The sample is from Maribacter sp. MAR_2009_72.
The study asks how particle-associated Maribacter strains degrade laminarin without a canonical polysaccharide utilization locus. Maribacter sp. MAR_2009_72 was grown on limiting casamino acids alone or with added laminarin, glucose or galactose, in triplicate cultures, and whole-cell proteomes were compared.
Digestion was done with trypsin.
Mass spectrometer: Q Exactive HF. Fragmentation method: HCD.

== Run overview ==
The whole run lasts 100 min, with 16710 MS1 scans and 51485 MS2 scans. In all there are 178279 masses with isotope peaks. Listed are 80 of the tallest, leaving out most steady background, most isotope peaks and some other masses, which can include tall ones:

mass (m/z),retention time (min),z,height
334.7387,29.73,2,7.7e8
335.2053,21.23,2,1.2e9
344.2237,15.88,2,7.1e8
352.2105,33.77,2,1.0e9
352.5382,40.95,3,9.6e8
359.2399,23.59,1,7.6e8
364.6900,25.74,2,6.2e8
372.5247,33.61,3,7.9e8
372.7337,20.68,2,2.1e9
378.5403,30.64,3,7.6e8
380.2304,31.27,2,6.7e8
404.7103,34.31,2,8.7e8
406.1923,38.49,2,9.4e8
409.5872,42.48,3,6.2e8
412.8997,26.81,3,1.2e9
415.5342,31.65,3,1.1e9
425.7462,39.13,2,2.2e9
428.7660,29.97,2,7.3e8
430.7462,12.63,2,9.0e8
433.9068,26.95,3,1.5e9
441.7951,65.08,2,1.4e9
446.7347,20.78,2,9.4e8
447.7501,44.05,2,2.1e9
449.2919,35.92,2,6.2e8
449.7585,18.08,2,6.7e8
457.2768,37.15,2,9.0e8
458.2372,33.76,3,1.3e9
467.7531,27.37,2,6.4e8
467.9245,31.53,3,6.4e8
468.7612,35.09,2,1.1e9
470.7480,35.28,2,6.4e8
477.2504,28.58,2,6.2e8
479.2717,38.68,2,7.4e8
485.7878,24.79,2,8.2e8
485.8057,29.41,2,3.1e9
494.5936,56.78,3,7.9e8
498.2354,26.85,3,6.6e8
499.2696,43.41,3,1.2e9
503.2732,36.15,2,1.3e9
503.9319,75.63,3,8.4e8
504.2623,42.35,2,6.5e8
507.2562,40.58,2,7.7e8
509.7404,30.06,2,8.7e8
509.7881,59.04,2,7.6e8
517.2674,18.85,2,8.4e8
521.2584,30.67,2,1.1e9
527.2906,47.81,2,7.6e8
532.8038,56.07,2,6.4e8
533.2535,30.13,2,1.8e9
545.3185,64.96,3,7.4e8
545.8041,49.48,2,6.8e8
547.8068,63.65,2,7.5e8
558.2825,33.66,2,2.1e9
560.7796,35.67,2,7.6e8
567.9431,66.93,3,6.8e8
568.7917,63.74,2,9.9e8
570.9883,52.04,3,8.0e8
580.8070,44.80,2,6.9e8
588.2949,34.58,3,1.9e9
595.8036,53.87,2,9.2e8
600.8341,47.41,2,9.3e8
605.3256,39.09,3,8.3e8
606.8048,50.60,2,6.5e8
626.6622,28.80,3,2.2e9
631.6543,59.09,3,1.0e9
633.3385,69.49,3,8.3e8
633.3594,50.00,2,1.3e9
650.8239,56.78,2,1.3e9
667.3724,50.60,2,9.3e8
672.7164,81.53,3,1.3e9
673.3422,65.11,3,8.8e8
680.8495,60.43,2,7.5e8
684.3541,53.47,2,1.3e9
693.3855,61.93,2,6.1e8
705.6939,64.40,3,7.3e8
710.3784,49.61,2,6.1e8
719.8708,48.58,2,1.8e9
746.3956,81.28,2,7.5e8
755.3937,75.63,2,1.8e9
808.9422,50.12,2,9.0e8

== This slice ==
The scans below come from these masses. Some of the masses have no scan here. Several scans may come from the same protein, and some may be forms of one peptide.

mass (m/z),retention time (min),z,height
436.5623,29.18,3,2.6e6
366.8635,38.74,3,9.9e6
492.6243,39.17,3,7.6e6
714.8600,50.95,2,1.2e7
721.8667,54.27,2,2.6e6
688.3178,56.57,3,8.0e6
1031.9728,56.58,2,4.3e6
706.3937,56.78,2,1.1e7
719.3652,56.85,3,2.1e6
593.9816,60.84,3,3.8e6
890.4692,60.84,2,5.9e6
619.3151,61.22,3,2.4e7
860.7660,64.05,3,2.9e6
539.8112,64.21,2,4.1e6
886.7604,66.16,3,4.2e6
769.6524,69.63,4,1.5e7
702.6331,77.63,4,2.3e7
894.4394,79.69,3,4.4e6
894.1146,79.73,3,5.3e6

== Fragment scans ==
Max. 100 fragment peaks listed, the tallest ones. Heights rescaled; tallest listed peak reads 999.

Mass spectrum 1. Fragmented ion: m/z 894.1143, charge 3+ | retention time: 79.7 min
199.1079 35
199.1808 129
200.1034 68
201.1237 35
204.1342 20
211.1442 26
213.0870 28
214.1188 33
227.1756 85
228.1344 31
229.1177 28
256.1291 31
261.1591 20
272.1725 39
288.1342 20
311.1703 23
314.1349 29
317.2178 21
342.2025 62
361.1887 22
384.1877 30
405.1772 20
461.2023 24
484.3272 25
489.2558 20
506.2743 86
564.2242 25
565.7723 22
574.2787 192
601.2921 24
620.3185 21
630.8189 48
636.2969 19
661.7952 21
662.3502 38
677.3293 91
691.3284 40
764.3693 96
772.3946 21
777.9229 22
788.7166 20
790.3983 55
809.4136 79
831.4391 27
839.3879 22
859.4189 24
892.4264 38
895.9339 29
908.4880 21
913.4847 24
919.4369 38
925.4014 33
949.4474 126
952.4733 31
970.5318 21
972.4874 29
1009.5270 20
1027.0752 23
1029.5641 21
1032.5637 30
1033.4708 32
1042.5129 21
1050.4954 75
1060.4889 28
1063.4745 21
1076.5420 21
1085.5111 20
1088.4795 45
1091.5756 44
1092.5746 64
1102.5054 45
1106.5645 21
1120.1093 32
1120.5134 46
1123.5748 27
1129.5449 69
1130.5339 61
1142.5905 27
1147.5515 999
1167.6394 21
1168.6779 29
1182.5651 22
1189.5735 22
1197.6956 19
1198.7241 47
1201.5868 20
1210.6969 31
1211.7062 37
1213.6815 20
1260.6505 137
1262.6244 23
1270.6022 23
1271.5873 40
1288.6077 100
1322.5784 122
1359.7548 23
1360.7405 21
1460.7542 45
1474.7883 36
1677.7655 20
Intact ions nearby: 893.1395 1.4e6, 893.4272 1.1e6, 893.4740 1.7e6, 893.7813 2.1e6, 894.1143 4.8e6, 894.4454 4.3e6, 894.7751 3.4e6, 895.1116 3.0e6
Shortlist: {"IIDFSDVENSVSILPTGQSGNPFSR via the M+1 peak": "very high, 99%"}
Annotated peaks: 199.1079 int(PT) | 199.1808 a2+ | 201.1237 int(SI) | 211.1442 int(LP) | 227.1756 b2+ | 229.1177 int(ID) | 256.1291 int(PTG) | 342.2025 b3+ | 384.1877 int(PTGQ) | 506.2743 y4+ | 565.7723 y11-NH3++ | 574.2787 y11++ | 620.3185 y5+ | 630.8189 y12++ | 677.3293 y6+ | 691.3284 b6+ | 764.3693 y7+ | 772.3946 b7-H2O+ | 790.3983 b7+ | 892.4264 y8+ | 919.4369 b8+ | 949.4474 y9+ | 1033.4708 b9+ | 1050.4954 y10+ | 1102.5054 b10-H2O+ | 1120.5134 b10+ | 1129.5449 y11-H2O+ | 1130.5339 y11-NH3+ | 1147.5515 y11+ | 1201.5868 b11-H2O+ | 1260.6505 y12+ | 1288.6077 b12-H2O+ | 1460.7542 y14+

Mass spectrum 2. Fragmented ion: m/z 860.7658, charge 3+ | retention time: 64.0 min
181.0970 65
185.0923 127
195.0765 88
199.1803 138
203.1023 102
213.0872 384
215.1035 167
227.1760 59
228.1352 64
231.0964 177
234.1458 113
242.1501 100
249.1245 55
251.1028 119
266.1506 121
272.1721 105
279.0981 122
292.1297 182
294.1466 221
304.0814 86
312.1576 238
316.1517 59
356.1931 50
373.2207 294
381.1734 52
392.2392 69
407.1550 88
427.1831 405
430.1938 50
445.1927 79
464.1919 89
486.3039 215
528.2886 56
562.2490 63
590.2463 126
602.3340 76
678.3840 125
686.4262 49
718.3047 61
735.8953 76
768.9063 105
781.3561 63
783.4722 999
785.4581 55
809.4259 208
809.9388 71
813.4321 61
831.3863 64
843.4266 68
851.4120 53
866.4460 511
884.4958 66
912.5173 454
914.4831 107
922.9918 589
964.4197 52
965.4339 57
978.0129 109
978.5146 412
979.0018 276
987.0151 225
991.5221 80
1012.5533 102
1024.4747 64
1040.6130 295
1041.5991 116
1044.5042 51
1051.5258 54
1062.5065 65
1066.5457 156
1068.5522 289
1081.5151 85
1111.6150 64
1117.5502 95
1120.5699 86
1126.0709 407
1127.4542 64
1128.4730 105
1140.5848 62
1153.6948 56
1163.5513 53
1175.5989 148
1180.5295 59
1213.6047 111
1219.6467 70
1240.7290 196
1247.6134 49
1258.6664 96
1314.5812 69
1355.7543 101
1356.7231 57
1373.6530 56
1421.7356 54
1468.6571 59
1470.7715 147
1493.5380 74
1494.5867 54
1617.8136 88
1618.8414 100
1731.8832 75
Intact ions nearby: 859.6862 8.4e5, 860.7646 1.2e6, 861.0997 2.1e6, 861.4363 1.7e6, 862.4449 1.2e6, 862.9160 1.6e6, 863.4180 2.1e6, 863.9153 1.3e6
Shortlist: {"ETVDYQLNFDDSLKEPTVLPTR": "very high, 99%"}
Annotated peaks: 203.1023 a2+ | 213.0872 b2-H2O+ | 215.1035 int(VD) | 228.1352 int(LN) | 231.0964 b2+ | 242.1501 int(QL) | 251.1028 int(DY-CO) | 279.0981 int(DY) | 292.1297 int(YQ) | 312.1576 b3-H2O+ | 316.1517 int(TVD) | 356.1931 y3-NH3+ | 373.2207 y3+ | 392.2392 y7++ | 407.1550 int(DYQ) | 427.1831 b4-H2O+ | 445.1927 b4+ | 486.3039 y4+ | 590.2463 b5-H2O+ | 678.3840 y12++ | 686.4262 y6+ | 718.3047 b6-H2O+ | 735.8953 y13++ | 783.4722 y7+ | 809.4259 y14++ | 831.3863 b7-H2O+ | 866.4460 y15++ | 912.5173 y8+ | 914.4831 y16-NH3++ | 922.9918 y16++ | 978.0129 y17-H2O++ | 978.5146 y17-NH3++ | 987.0151 y17++ | 1040.6130 y9+ | 1068.5522 y18++ | 1117.5502 y19-NH3++ | 1126.0709 y19++ | 1153.6948 y10+ | 1175.5989 y20++ | 1240.7290 y11+ | 1355.7543 y12+ | 1470.7715 y13+ | 1731.8832 y15+

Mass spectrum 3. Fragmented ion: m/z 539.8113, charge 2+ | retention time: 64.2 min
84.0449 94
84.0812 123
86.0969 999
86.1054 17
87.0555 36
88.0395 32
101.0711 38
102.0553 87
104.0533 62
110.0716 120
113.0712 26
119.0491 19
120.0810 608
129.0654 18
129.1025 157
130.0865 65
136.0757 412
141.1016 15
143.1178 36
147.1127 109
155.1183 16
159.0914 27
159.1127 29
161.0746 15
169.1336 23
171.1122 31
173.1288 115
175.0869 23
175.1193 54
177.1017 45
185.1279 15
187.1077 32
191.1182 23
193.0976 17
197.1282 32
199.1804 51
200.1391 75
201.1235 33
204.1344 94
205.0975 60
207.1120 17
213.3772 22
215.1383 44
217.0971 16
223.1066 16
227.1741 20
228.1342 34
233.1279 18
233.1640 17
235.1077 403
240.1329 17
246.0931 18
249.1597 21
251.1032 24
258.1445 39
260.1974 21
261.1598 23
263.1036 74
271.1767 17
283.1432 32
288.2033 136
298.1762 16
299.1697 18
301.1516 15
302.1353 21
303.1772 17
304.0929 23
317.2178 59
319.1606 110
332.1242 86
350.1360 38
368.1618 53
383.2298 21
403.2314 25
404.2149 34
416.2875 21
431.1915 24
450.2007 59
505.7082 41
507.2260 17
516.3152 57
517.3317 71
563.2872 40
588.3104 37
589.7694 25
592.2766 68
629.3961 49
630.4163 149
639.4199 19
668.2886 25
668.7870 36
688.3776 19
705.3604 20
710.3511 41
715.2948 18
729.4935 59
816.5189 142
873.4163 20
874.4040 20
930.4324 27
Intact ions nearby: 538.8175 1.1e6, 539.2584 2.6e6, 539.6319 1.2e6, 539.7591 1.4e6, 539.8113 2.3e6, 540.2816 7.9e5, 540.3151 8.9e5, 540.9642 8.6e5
Shortlist: {"DFSVITVGLK": "very high, 99%"}
Annotated peaks: 84.0812 imm. K-NH3 | 86.0969 imm. L/I | 88.0395 a1+ | 120.0810 imm. F | 129.1025 y1-H2O+ | 130.0865 y1-NH3+ | 143.1178 int(GL-CO) | 147.1127 y1+ | 159.1127 int(SV-CO) | 171.1122 int(GL) | 173.1288 int(TV-CO) | 187.1077 int(SV) | 197.1282 int(IT-H2O) | 201.1235 int(TV) | 215.1383 int(IT) | 235.1077 a2+ | 240.1329 int(TVG-H2O) | 258.1445 int(TVG) | 260.1974 y2+ | 263.1036 b2+ | 317.2178 y3+ | 332.1242 b3-H2O+ | 350.1360 b3+ | 416.2875 y4+ | 431.1915 b4-H2O+ | 517.3317 y5+ | 630.4163 y6+ | 729.4935 y7+ | 816.5189 y8+

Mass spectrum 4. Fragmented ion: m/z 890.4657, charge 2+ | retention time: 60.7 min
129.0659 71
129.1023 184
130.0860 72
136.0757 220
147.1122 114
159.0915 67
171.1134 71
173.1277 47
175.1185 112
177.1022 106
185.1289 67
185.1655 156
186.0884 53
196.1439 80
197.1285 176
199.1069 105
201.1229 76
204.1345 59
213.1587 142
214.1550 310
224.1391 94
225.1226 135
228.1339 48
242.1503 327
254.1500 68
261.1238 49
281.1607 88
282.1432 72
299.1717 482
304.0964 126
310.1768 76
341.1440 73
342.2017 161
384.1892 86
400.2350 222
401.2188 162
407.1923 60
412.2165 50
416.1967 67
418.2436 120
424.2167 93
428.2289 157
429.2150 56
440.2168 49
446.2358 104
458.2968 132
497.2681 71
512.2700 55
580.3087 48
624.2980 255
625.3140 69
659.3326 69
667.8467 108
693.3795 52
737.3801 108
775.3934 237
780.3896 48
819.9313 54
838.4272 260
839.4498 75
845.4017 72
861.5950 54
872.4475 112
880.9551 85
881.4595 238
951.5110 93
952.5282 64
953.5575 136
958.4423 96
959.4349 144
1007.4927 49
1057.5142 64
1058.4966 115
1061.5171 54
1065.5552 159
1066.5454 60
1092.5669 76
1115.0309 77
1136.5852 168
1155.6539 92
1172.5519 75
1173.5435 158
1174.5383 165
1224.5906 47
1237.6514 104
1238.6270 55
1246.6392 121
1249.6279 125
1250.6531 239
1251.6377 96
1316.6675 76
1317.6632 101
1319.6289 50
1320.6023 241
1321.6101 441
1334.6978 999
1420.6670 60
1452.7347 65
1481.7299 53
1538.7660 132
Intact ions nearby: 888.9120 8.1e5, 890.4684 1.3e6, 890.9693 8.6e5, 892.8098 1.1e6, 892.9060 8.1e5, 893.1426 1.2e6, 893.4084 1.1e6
Shortlist: {"QLGFPTANLTIAENYK": "very high, 99%"}
Annotated peaks: 129.1023 y1-H2O+ | 130.0860 y1-NH3+ | 136.0757 imm. Y | 147.1122 y1+ | 171.1134 int(LG) | 185.1289 int(IA) | 186.0884 int(AN) | 199.1069 int(PT) | 214.1550 a2+ | 224.1391 b2-H2O+ | 225.1226 b2-NH3+ | 228.1339 int(NL) | 242.1503 b2+ | 281.1607 b3-H2O+ | 282.1432 b3-NH3+ | 299.1717 b3+ | 310.1768 y2+ | 384.1892 int(PTAN) | 407.1923 y3-NH3+ | 418.2436 a4+ | 424.2167 y3+ | 428.2289 b4-H2O+ | 429.2150 b4-NH3+ | 446.2358 b4+ | 497.2681 int(PTANL) | 624.2980 y5+ | 659.3326 y12-NH3++ | 667.8467 y12++ | 737.3801 y6+ | 838.4272 y7+ | 881.4595 precursor-H2O++ | 951.5110 y8+ | 1065.5552 y9+ | 1136.5852 y10+ | 1237.6514 y11+ | 1316.6675 y12-H2O+ | 1317.6632 y12-NH3+ | 1334.6978 y12+ | 1452.7347 b14-H2O+ | 1538.7660 y14+

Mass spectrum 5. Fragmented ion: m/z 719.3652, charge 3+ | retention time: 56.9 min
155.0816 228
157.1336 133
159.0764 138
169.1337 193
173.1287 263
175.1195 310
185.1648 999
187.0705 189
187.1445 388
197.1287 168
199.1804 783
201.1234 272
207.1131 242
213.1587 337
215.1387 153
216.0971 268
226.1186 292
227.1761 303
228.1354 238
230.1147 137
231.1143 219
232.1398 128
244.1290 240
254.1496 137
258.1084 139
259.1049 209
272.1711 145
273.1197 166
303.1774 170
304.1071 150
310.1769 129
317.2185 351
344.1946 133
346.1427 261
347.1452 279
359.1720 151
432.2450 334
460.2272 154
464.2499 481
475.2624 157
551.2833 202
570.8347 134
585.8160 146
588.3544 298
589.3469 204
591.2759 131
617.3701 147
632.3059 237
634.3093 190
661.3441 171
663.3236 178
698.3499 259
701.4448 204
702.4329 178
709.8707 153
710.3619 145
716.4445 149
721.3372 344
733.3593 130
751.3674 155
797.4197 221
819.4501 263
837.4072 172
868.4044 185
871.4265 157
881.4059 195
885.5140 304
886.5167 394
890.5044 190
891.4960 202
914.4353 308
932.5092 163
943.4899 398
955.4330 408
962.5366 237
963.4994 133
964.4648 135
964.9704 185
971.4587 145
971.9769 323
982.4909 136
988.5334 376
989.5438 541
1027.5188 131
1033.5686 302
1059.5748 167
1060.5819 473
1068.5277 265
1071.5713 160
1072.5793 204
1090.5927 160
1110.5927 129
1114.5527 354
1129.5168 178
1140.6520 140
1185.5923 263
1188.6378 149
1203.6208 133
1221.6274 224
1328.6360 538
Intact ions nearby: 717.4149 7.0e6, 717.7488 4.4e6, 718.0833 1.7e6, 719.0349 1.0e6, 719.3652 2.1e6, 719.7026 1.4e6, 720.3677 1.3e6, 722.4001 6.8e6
Shortlist: not identified

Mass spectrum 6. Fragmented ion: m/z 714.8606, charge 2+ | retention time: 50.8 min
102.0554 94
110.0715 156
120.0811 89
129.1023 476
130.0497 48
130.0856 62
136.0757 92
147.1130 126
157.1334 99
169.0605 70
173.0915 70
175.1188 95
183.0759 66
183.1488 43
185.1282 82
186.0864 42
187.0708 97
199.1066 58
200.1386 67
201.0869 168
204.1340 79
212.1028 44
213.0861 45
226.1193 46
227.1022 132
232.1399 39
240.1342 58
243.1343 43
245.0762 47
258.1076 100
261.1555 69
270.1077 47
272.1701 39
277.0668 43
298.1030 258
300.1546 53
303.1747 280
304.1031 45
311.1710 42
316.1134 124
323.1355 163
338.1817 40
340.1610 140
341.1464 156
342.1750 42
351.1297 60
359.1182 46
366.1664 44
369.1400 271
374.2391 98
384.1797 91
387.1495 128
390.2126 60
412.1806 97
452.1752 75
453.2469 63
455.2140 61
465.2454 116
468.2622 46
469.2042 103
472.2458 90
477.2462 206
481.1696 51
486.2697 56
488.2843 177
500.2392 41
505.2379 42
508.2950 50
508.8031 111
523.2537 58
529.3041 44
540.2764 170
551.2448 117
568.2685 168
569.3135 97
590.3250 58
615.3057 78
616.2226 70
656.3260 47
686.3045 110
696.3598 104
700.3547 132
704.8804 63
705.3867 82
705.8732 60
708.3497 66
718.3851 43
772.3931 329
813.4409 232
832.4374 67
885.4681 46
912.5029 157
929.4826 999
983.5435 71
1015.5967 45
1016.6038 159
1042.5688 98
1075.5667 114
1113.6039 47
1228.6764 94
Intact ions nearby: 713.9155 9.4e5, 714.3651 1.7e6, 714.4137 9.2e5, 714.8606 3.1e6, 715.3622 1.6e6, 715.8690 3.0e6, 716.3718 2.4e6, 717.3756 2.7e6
Shortlist: {"EGEALPNQISWGK": "very high, 99%"}
Annotated peaks: 102.0554 a1+ | 129.1023 y1-H2O+ | 130.0856 y1-NH3+ | 147.1130 y1+ | 169.0605 b2-H2O+ | 187.0708 b2+ | 204.1340 y2+ | 258.1076 int(GEA) | 298.1030 b3-H2O+ | 316.1134 b3+ | 340.1610 int(PNQ) | 369.1400 b4-H2O+ | 387.1495 b4+ | 390.2126 y3+ | 453.2469 int(LPNQ) | 465.2454 y8++ | 477.2462 y4+ | 500.2392 b5+ | 540.2764 int(PNQIS) | 590.3250 y5+ | 718.3851 y6+ | 832.4374 y7+ | 929.4826 y8+ | 1042.5688 y9+ | 1113.6039 y10+

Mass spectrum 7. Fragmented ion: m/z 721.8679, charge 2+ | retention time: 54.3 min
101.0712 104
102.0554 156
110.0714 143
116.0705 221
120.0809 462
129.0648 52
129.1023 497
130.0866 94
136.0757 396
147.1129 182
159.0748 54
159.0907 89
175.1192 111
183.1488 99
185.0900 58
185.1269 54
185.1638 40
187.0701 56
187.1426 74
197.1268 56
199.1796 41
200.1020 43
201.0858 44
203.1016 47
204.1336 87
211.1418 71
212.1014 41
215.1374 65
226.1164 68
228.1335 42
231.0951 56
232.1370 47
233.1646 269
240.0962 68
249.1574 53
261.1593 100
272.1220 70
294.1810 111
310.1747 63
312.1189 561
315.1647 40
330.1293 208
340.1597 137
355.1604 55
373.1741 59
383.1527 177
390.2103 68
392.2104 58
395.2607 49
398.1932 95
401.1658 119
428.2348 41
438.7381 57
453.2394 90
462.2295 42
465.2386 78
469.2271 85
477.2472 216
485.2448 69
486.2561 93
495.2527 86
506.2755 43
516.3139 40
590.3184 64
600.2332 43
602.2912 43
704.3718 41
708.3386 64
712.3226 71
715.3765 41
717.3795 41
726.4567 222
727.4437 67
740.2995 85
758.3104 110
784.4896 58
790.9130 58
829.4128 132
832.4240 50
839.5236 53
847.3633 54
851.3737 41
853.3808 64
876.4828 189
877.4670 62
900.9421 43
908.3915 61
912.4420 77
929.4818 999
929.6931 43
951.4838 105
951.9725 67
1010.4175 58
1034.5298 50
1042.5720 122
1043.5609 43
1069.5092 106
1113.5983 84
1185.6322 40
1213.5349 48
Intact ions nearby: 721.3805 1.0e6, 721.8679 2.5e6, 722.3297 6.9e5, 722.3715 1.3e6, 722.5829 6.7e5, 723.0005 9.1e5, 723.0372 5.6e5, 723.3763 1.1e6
Shortlist: {"E[Methyl]GEALPNQISWGK": "low, 45%", "EGE[Methyl]ALPNQISWGK": "low, 45%"}
These differ only in where the modification sits.
Annotated peaks for the leading candidate: 101.0712 imm. Q | 102.0554 imm. E | 116.0705 a1+ | 129.1023 y1-H2O+ | 130.0866 y1-NH3+ | 147.1129 y1+ | 159.0907 imm. W | 201.0858 b2+ | 204.1336 y2+ | 312.1189 b3-H2O+ | 330.1293 b3+ | 340.1597 int(PNQ) | 383.1527 b4-H2O+ | 390.2103 y3+ | 401.1658 b4+ | 465.2386 y8++ | 477.2472 y4+ | 590.3184 y5+ | 832.4240 y7+ | 912.4420 y8-NH3+ | 929.4818 y8+ | 1042.5720 y9+ | 1113.5983 y10+

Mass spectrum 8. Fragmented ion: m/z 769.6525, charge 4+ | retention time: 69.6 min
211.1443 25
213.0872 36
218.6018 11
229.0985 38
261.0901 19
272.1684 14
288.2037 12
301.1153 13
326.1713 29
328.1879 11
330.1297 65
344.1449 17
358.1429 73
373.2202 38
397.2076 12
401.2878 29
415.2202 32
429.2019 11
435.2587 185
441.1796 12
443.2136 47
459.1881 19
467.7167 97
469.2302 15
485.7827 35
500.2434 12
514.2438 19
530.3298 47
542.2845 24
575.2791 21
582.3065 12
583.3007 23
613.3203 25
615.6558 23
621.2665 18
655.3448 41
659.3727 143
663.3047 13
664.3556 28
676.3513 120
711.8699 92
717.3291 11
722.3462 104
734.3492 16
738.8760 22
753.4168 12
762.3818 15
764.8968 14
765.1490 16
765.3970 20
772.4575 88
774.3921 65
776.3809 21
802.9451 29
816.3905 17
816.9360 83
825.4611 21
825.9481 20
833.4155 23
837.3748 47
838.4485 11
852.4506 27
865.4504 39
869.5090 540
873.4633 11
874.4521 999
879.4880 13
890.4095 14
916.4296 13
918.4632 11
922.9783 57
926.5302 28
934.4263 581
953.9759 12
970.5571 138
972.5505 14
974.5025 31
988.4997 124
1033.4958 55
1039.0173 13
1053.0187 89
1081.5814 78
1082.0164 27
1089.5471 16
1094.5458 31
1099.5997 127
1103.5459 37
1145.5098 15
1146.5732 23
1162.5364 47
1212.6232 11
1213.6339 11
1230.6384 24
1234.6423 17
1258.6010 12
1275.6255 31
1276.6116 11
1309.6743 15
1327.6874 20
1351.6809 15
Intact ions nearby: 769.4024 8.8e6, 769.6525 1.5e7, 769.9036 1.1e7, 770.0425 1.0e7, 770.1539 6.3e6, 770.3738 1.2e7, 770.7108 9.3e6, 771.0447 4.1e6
Shortlist: none found

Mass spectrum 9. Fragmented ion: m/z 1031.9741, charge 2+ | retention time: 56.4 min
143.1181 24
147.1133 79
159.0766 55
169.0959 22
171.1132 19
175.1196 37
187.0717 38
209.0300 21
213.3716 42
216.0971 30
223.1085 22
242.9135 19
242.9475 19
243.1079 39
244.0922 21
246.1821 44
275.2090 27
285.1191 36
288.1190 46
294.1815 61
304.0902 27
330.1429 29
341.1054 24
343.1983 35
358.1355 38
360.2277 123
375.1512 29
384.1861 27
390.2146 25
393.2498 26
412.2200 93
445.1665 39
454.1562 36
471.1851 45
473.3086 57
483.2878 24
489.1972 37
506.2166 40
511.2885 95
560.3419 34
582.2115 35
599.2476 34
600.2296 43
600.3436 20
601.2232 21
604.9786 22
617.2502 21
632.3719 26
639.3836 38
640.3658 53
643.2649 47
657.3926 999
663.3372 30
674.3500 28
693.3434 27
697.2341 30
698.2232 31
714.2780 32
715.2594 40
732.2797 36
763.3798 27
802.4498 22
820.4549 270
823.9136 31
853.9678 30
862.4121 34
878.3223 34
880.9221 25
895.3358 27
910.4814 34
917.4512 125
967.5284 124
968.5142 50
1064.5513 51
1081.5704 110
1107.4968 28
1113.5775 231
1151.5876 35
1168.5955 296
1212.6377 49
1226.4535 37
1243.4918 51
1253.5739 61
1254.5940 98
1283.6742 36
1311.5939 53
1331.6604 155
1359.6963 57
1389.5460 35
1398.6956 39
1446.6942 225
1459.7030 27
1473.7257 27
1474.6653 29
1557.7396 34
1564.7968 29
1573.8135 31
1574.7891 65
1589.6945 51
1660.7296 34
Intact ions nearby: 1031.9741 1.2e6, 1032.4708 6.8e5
Shortlist: {"TGESNQDYSNFYPSLNVK": "very high, 99%"}
Annotated peaks: 147.1133 y1+ | 159.0766 b2+ | 187.0717 int(GE) | 216.0971 int(QD-CO) | 243.1079 int(NQ) | 244.0922 int(QD) | 246.1821 y2+ | 288.1190 b3+ | 330.1429 int(SNQ) | 343.1983 y3-NH3+ | 358.1355 int(NQD) | 360.2277 y3+ | 375.1512 b4+ | 412.2200 int(PSLN) | 445.1665 int(SNQD) | 471.1851 b5-H2O+ | 473.3086 y4+ | 489.1972 b5+ | 511.2885 int(PSLNV) | 560.3419 y5+ | 599.2476 b6-H2O+ | 600.2296 b6-NH3+ | 617.2502 b6+ | 639.3836 y6-H2O+ | 640.3658 y6-NH3+ | 657.3926 y6+ | 714.2780 b7-H2O+ | 715.2594 b7-NH3+ | 732.2797 b7+ | 802.4498 y7-H2O+ | 820.4549 y7+ | 878.3223 b8-NH3+ | 895.3358 b8+ | 967.5284 y8+ | 1064.5513 y9-NH3+ | 1081.5704 y9+ | 1151.5876 y10-NH3+ | 1168.5955 y10+ | 1226.4535 b11-NH3+ | 1243.4918 b11+ | 1331.6604 y11+ | 1446.6942 y12+ | 1557.7396 y13-NH3+

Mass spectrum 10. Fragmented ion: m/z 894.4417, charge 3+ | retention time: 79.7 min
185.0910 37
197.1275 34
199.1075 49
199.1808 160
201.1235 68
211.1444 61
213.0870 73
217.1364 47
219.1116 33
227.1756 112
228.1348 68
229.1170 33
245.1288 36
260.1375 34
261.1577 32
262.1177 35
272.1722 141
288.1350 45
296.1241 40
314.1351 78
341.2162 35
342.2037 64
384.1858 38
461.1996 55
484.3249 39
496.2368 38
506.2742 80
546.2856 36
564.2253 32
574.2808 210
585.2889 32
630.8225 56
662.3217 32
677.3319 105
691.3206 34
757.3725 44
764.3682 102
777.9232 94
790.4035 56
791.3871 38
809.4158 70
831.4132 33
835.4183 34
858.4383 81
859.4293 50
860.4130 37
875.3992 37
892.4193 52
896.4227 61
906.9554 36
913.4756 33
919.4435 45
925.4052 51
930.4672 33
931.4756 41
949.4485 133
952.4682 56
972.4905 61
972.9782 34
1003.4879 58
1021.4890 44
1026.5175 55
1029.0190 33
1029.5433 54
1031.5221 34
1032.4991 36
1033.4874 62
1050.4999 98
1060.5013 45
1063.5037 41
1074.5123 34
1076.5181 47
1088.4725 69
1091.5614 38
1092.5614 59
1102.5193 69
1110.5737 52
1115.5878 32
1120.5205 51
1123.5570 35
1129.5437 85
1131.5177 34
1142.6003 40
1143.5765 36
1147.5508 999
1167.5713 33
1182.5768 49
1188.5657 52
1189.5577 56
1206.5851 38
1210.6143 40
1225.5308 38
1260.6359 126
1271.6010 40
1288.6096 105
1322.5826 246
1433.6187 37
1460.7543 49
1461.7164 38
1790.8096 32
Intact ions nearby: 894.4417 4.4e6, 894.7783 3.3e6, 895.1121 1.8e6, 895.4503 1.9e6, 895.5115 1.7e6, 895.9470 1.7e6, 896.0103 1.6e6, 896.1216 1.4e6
Shortlist: {"IIDFSDVENSVSILPTGQSGNPFSR via the M+2 peak": "high, 90%"}
Annotated peaks: 199.1075 int(PT) | 199.1808 a2+ | 201.1235 int(SI) | 211.1444 int(LP) | 217.1364 int(PF-CO) | 227.1756 b2+ | 229.1170 int(ID) | 245.1288 int(PF) | 342.2037 b3+ | 384.1858 int(PTGQ) | 506.2742 y4+ | 574.2808 y11++ | 630.8225 y12++ | 677.3319 y6+ | 764.3682 y7+ | 790.4035 b7+ | 875.3992 y8-NH3+ | 919.4435 b8+ | 949.4485 y9+ | 1033.4874 b9+ | 1050.4999 y10+ | 1120.5205 b10+ | 1129.5437 y11-H2O+ | 1147.5508 y11+ | 1260.6359 y12+ | 1288.6096 b12-H2O+ | 1460.7543 y14+

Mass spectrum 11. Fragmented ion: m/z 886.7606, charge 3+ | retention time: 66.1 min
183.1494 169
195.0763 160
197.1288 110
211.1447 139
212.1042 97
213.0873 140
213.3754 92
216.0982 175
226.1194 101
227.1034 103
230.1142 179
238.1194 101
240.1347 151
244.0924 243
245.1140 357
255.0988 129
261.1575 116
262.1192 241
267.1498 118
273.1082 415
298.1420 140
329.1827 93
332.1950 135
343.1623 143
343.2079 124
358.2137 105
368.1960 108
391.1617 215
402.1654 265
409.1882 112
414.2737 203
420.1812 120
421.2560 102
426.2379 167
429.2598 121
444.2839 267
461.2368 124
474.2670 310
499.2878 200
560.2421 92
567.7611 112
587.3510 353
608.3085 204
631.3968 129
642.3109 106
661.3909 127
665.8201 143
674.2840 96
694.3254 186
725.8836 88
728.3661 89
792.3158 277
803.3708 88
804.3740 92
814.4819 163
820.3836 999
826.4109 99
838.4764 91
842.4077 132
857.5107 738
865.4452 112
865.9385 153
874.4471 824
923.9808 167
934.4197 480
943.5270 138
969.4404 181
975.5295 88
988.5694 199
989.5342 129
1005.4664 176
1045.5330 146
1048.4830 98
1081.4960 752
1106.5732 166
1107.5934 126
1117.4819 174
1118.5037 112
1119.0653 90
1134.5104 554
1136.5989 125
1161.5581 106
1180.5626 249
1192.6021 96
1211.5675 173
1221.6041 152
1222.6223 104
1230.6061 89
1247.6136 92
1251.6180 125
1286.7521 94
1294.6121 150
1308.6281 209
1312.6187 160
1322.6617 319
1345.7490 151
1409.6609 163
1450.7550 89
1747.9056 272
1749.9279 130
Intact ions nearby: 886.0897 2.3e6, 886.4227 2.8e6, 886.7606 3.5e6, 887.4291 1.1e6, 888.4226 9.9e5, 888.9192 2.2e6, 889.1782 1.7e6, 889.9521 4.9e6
Shortlist: no peptide assigned
Part of the spectrum fits: AGTMVTDHGVIETPIFMPVGTVASVK, charge 3, m/z 886.47; its peaks: 230.1142 b3+ | 661.3909 y7+ | 857.5107 y9+ | 969.4404 b10+ | 1211.5675 b12+ | 1312.6187 b13+ | 1345.7490 y13+

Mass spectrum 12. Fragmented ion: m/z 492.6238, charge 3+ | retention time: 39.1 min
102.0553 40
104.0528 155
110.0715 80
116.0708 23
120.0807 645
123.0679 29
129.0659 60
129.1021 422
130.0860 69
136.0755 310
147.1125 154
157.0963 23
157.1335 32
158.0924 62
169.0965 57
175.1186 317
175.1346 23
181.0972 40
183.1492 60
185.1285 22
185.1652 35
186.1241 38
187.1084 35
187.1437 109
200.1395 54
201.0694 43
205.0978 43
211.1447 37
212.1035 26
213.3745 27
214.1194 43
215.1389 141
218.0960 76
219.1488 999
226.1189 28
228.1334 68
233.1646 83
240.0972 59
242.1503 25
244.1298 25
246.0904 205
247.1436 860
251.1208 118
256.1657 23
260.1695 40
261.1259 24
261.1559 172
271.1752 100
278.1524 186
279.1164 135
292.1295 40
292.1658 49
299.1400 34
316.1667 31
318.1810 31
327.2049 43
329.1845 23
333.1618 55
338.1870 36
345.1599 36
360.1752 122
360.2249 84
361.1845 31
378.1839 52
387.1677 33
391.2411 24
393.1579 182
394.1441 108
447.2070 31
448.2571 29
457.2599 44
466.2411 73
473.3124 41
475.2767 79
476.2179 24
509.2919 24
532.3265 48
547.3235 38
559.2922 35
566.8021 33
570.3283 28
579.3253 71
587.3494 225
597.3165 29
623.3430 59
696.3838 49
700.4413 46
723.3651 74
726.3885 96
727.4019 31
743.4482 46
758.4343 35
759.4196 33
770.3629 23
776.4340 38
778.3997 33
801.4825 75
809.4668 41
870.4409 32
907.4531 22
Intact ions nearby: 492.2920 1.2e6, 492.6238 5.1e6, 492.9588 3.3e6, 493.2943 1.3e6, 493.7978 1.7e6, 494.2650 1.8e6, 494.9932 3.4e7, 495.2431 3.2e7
Shortlist: {"YKVGVQTINLVNK": "very high, 99%"}
Annotated peaks: 129.1021 y1-H2O+ | 130.0860 y1-NH3+ | 136.0755 imm. Y | 147.1125 y1+ | 244.1298 y2-NH3+ | 261.1559 y2+ | 292.1658 b2+ | 329.1845 b6-H2O++ | 360.2249 y3+ | 391.2411 b3+ | 448.2571 b4+ | 473.3124 y4+ | 547.3235 b5+ | 570.3283 y5-NH3+ | 587.3494 y5+ | 700.4413 y6+ | 758.4343 b7-H2O+ | 776.4340 b7+ | 801.4825 y7+

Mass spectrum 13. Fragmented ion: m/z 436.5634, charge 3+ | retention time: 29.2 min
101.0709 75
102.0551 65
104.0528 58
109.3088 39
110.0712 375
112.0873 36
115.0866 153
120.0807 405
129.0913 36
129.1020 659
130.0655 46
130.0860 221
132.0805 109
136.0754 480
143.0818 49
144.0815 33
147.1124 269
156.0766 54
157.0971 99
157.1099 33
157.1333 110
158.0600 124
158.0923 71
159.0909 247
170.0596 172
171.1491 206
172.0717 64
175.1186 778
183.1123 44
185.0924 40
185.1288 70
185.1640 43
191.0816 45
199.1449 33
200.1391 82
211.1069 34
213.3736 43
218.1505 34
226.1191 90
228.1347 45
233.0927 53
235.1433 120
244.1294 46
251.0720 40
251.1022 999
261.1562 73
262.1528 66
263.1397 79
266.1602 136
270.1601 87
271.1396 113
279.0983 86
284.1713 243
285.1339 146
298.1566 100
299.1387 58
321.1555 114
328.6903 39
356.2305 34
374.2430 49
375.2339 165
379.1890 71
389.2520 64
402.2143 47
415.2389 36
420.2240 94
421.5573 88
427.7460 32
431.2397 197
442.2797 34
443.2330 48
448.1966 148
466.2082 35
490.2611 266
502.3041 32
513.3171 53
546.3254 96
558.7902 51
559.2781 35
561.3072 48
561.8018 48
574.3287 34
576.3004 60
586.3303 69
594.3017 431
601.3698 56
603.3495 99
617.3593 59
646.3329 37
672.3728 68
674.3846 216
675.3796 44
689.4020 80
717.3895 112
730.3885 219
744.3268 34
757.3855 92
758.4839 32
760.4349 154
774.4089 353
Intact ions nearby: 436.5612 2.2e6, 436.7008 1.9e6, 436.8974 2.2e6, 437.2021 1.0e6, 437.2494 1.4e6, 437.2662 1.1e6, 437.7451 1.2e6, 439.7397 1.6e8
Shortlist: {"WKNDFDKLNK": "high, 90%"}
Annotated peaks: 120.0807 imm. F | 129.1020 y1-H2O+ | 130.0860 y1-NH3+ | 147.1124 y1+ | 158.0923 b2++ | 159.0909 imm. W | 244.1294 y2-NH3+ | 261.1562 y2+ | 298.1566 b2-NH3+ | 356.2305 y3-H2O+ | 374.2430 y3+ | 561.3072 y9++ | 617.3593 y5+

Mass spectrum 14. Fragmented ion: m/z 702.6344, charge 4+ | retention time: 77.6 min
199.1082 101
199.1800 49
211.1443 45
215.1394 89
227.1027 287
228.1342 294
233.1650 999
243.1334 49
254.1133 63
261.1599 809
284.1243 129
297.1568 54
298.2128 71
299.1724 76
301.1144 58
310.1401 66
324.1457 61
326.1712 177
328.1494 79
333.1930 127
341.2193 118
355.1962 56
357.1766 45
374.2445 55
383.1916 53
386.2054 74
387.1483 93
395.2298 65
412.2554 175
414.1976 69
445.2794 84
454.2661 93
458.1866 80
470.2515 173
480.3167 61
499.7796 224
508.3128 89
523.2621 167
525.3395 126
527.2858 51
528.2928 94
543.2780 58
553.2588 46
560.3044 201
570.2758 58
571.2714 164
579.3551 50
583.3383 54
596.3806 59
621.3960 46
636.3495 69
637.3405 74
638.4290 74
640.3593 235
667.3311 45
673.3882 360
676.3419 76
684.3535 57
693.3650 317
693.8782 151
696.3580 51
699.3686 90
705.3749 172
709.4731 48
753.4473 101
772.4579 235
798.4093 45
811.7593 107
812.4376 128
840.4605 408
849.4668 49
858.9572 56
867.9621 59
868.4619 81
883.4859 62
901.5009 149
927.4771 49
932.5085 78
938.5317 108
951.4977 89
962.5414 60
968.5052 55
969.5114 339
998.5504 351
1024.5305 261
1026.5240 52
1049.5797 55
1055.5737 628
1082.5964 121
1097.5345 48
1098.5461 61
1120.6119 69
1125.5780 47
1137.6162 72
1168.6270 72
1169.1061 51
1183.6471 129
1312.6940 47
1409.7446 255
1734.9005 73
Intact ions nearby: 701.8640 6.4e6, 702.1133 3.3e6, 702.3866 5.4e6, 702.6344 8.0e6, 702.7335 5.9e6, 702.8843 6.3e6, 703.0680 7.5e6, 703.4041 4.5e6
Shortlist: {"FLLPSSDALKPEVPETLESLGIHWK via the M+1 peak": "very high, 99%"}
Annotated peaks: 199.1082 int(PE-CO) | 211.1443 int(LP) | 215.1394 int(TL) | 227.1027 int(PE) | 233.1650 a2+ | 243.1334 int(LE) | 261.1599 b2+ | 310.1401 int(PET-H2O) | 324.1457 int(HW) | 326.1712 int(PEV) | 328.1494 int(PET) | 333.1930 y2+ | 355.1962 int(KPE) | 374.2445 b3+ | 454.2661 int(KPEV) | 458.1866 int(PSSDA) | 470.2515 y3+ | 528.2928 b10-NH3++ | 570.2758 int(PETLE) | 571.2714 int(PSSDAL) | 583.3383 y4+ | 637.3405 y23++++ | 640.3593 y5+ | 705.3749 y12++ | 753.4473 y6+ | 811.7593 y22+++ | 812.4376 b15++ | 840.4605 y7+ | 849.4668 y23+++ | 858.9572 y15-H2O++ | 867.9621 y15++ | 868.4619 y15++ 13C | 951.4977 y8-H2O+ | 969.5114 y8+ | 1055.5737 b10-NH3+ | 1082.5964 y9+ | 1168.6270 y21++ | 1183.6471 y10+ | 1312.6940 y11+ | 1409.7446 y12+ | 1734.9005 y15+

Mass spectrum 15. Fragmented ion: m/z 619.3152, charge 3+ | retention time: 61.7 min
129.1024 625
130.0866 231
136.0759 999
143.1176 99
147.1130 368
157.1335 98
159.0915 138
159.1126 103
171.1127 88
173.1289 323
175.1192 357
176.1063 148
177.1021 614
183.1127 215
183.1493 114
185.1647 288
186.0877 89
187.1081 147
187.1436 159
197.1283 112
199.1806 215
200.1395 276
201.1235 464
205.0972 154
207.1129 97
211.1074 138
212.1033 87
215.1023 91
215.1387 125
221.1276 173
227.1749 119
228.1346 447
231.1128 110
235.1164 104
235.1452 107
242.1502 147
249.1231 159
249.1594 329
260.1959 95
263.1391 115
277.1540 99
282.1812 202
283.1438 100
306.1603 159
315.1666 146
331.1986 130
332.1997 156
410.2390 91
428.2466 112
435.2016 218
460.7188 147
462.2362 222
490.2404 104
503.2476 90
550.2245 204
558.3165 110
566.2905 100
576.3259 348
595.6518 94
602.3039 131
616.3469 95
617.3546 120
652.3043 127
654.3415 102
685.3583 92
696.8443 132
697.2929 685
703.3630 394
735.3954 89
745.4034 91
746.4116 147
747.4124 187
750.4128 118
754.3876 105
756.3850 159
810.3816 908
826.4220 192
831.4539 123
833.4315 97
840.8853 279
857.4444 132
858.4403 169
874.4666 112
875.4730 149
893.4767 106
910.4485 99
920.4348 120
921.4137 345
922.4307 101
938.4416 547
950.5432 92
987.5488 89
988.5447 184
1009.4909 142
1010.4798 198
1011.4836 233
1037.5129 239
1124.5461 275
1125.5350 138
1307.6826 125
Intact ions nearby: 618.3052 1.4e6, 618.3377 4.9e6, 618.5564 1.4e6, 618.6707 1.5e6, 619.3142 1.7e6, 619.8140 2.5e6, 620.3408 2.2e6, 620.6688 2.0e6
Shortlist: {"GFGGMVSFELKPGIDSSK": "high, 90%"}
Annotated peaks: 129.1024 y1-H2O+ | 130.0866 y1-NH3+ | 147.1130 y1+ | 177.1021 a2+ | 205.0972 b2+ | 654.3415 y12++ | 685.3583 y7-H2O+ | 703.3630 y7+ | 826.4220 y16++ | 831.4539 y8+ | 1307.6826 y12+

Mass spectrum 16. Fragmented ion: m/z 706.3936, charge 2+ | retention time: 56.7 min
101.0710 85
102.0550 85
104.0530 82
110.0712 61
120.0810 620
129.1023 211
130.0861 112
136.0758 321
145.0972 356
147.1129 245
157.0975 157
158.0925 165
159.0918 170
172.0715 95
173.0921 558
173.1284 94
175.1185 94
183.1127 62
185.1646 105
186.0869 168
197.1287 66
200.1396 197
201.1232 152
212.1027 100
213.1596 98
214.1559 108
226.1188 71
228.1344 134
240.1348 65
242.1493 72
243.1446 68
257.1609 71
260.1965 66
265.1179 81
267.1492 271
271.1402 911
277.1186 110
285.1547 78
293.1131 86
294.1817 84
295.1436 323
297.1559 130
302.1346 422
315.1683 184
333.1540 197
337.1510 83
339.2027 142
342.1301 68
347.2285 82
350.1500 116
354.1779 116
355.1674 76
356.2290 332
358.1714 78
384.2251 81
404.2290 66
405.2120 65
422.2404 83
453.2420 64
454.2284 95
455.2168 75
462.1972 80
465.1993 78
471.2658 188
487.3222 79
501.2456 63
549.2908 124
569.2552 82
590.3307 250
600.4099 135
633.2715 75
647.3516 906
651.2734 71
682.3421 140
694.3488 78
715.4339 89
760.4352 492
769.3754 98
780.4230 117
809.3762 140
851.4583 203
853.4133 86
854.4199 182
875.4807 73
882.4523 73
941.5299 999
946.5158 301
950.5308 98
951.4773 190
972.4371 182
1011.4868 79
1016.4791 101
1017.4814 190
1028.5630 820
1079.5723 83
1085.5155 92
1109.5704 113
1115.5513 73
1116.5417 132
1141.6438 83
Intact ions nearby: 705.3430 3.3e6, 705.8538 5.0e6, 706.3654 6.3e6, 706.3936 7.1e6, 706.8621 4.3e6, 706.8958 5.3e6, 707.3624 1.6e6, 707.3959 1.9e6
Shortlist: {"VGNISPEDLNLIK": "very high, 99%"}
Annotated peaks: 102.0550 imm. E | 129.1023 a2+ | 130.0861 y1-NH3+ | 147.1129 y1+ | 157.0975 b2+ | 243.1446 a3+ | 260.1965 y2+ | 271.1402 b3+ | 285.1547 int(GNI) | 297.1559 int(NIS-H2O) | 315.1683 int(NIS) | 342.1301 int(PED) | 356.2290 a4+ | 384.2251 b4+ | 453.2420 b5-H2O+ | 454.2284 b5-NH3+ | 455.2168 int(PEDL) | 471.2658 y8++ | 487.3222 y4+ | 569.2552 int(PEDLN) | 600.4099 y5+ | 682.3421 int(PEDLNL) | 715.4339 y6+ | 941.5299 y8+ | 1028.5630 y9+ | 1141.6438 y10+
Probably co-isolated: NAFEVASYAAAVAK, charge 2, m/z 706.36; its peaks: 186.0869 b2+ | 333.1540 b3+ | 462.1972 b4+ | 780.4230 y8+ | 851.4583 y9+ | 950.5308 y10+ | 1079.5723 y11+

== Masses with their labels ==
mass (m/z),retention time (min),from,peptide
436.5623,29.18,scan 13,WKNDFDKLNK
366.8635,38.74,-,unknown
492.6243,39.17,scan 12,YKVGVQTINLVNK
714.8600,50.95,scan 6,EGEALPNQISWGK
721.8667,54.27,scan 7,E[Methyl]GEALPNQISWGK (site uncertain)
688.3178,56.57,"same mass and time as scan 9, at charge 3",TGESNQDYSNFYPSLNVK
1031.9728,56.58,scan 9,TGESNQDYSNFYPSLNVK
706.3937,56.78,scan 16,VGNISPEDLNLIK
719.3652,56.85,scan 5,unknown
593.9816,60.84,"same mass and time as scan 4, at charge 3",QLGFPTANLTIAENYK
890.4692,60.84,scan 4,QLGFPTANLTIAENYK
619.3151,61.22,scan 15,GFGGMVSFELKPGIDSSK
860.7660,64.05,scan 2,ETVDYQLNFDDSLKEPTVLPTR
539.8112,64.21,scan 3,DFSVITVGLK
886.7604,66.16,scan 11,unknown
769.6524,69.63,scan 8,unknown
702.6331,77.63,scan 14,FLLPSSDALKPEVPETLESLGIHWK via the M+1 peak
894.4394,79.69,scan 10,IIDFSDVENSVSILPTGQSGNPFSR via the M+2 peak
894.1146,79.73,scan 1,IIDFSDVENSVSILPTGQSGNPFSR via the M+1 peak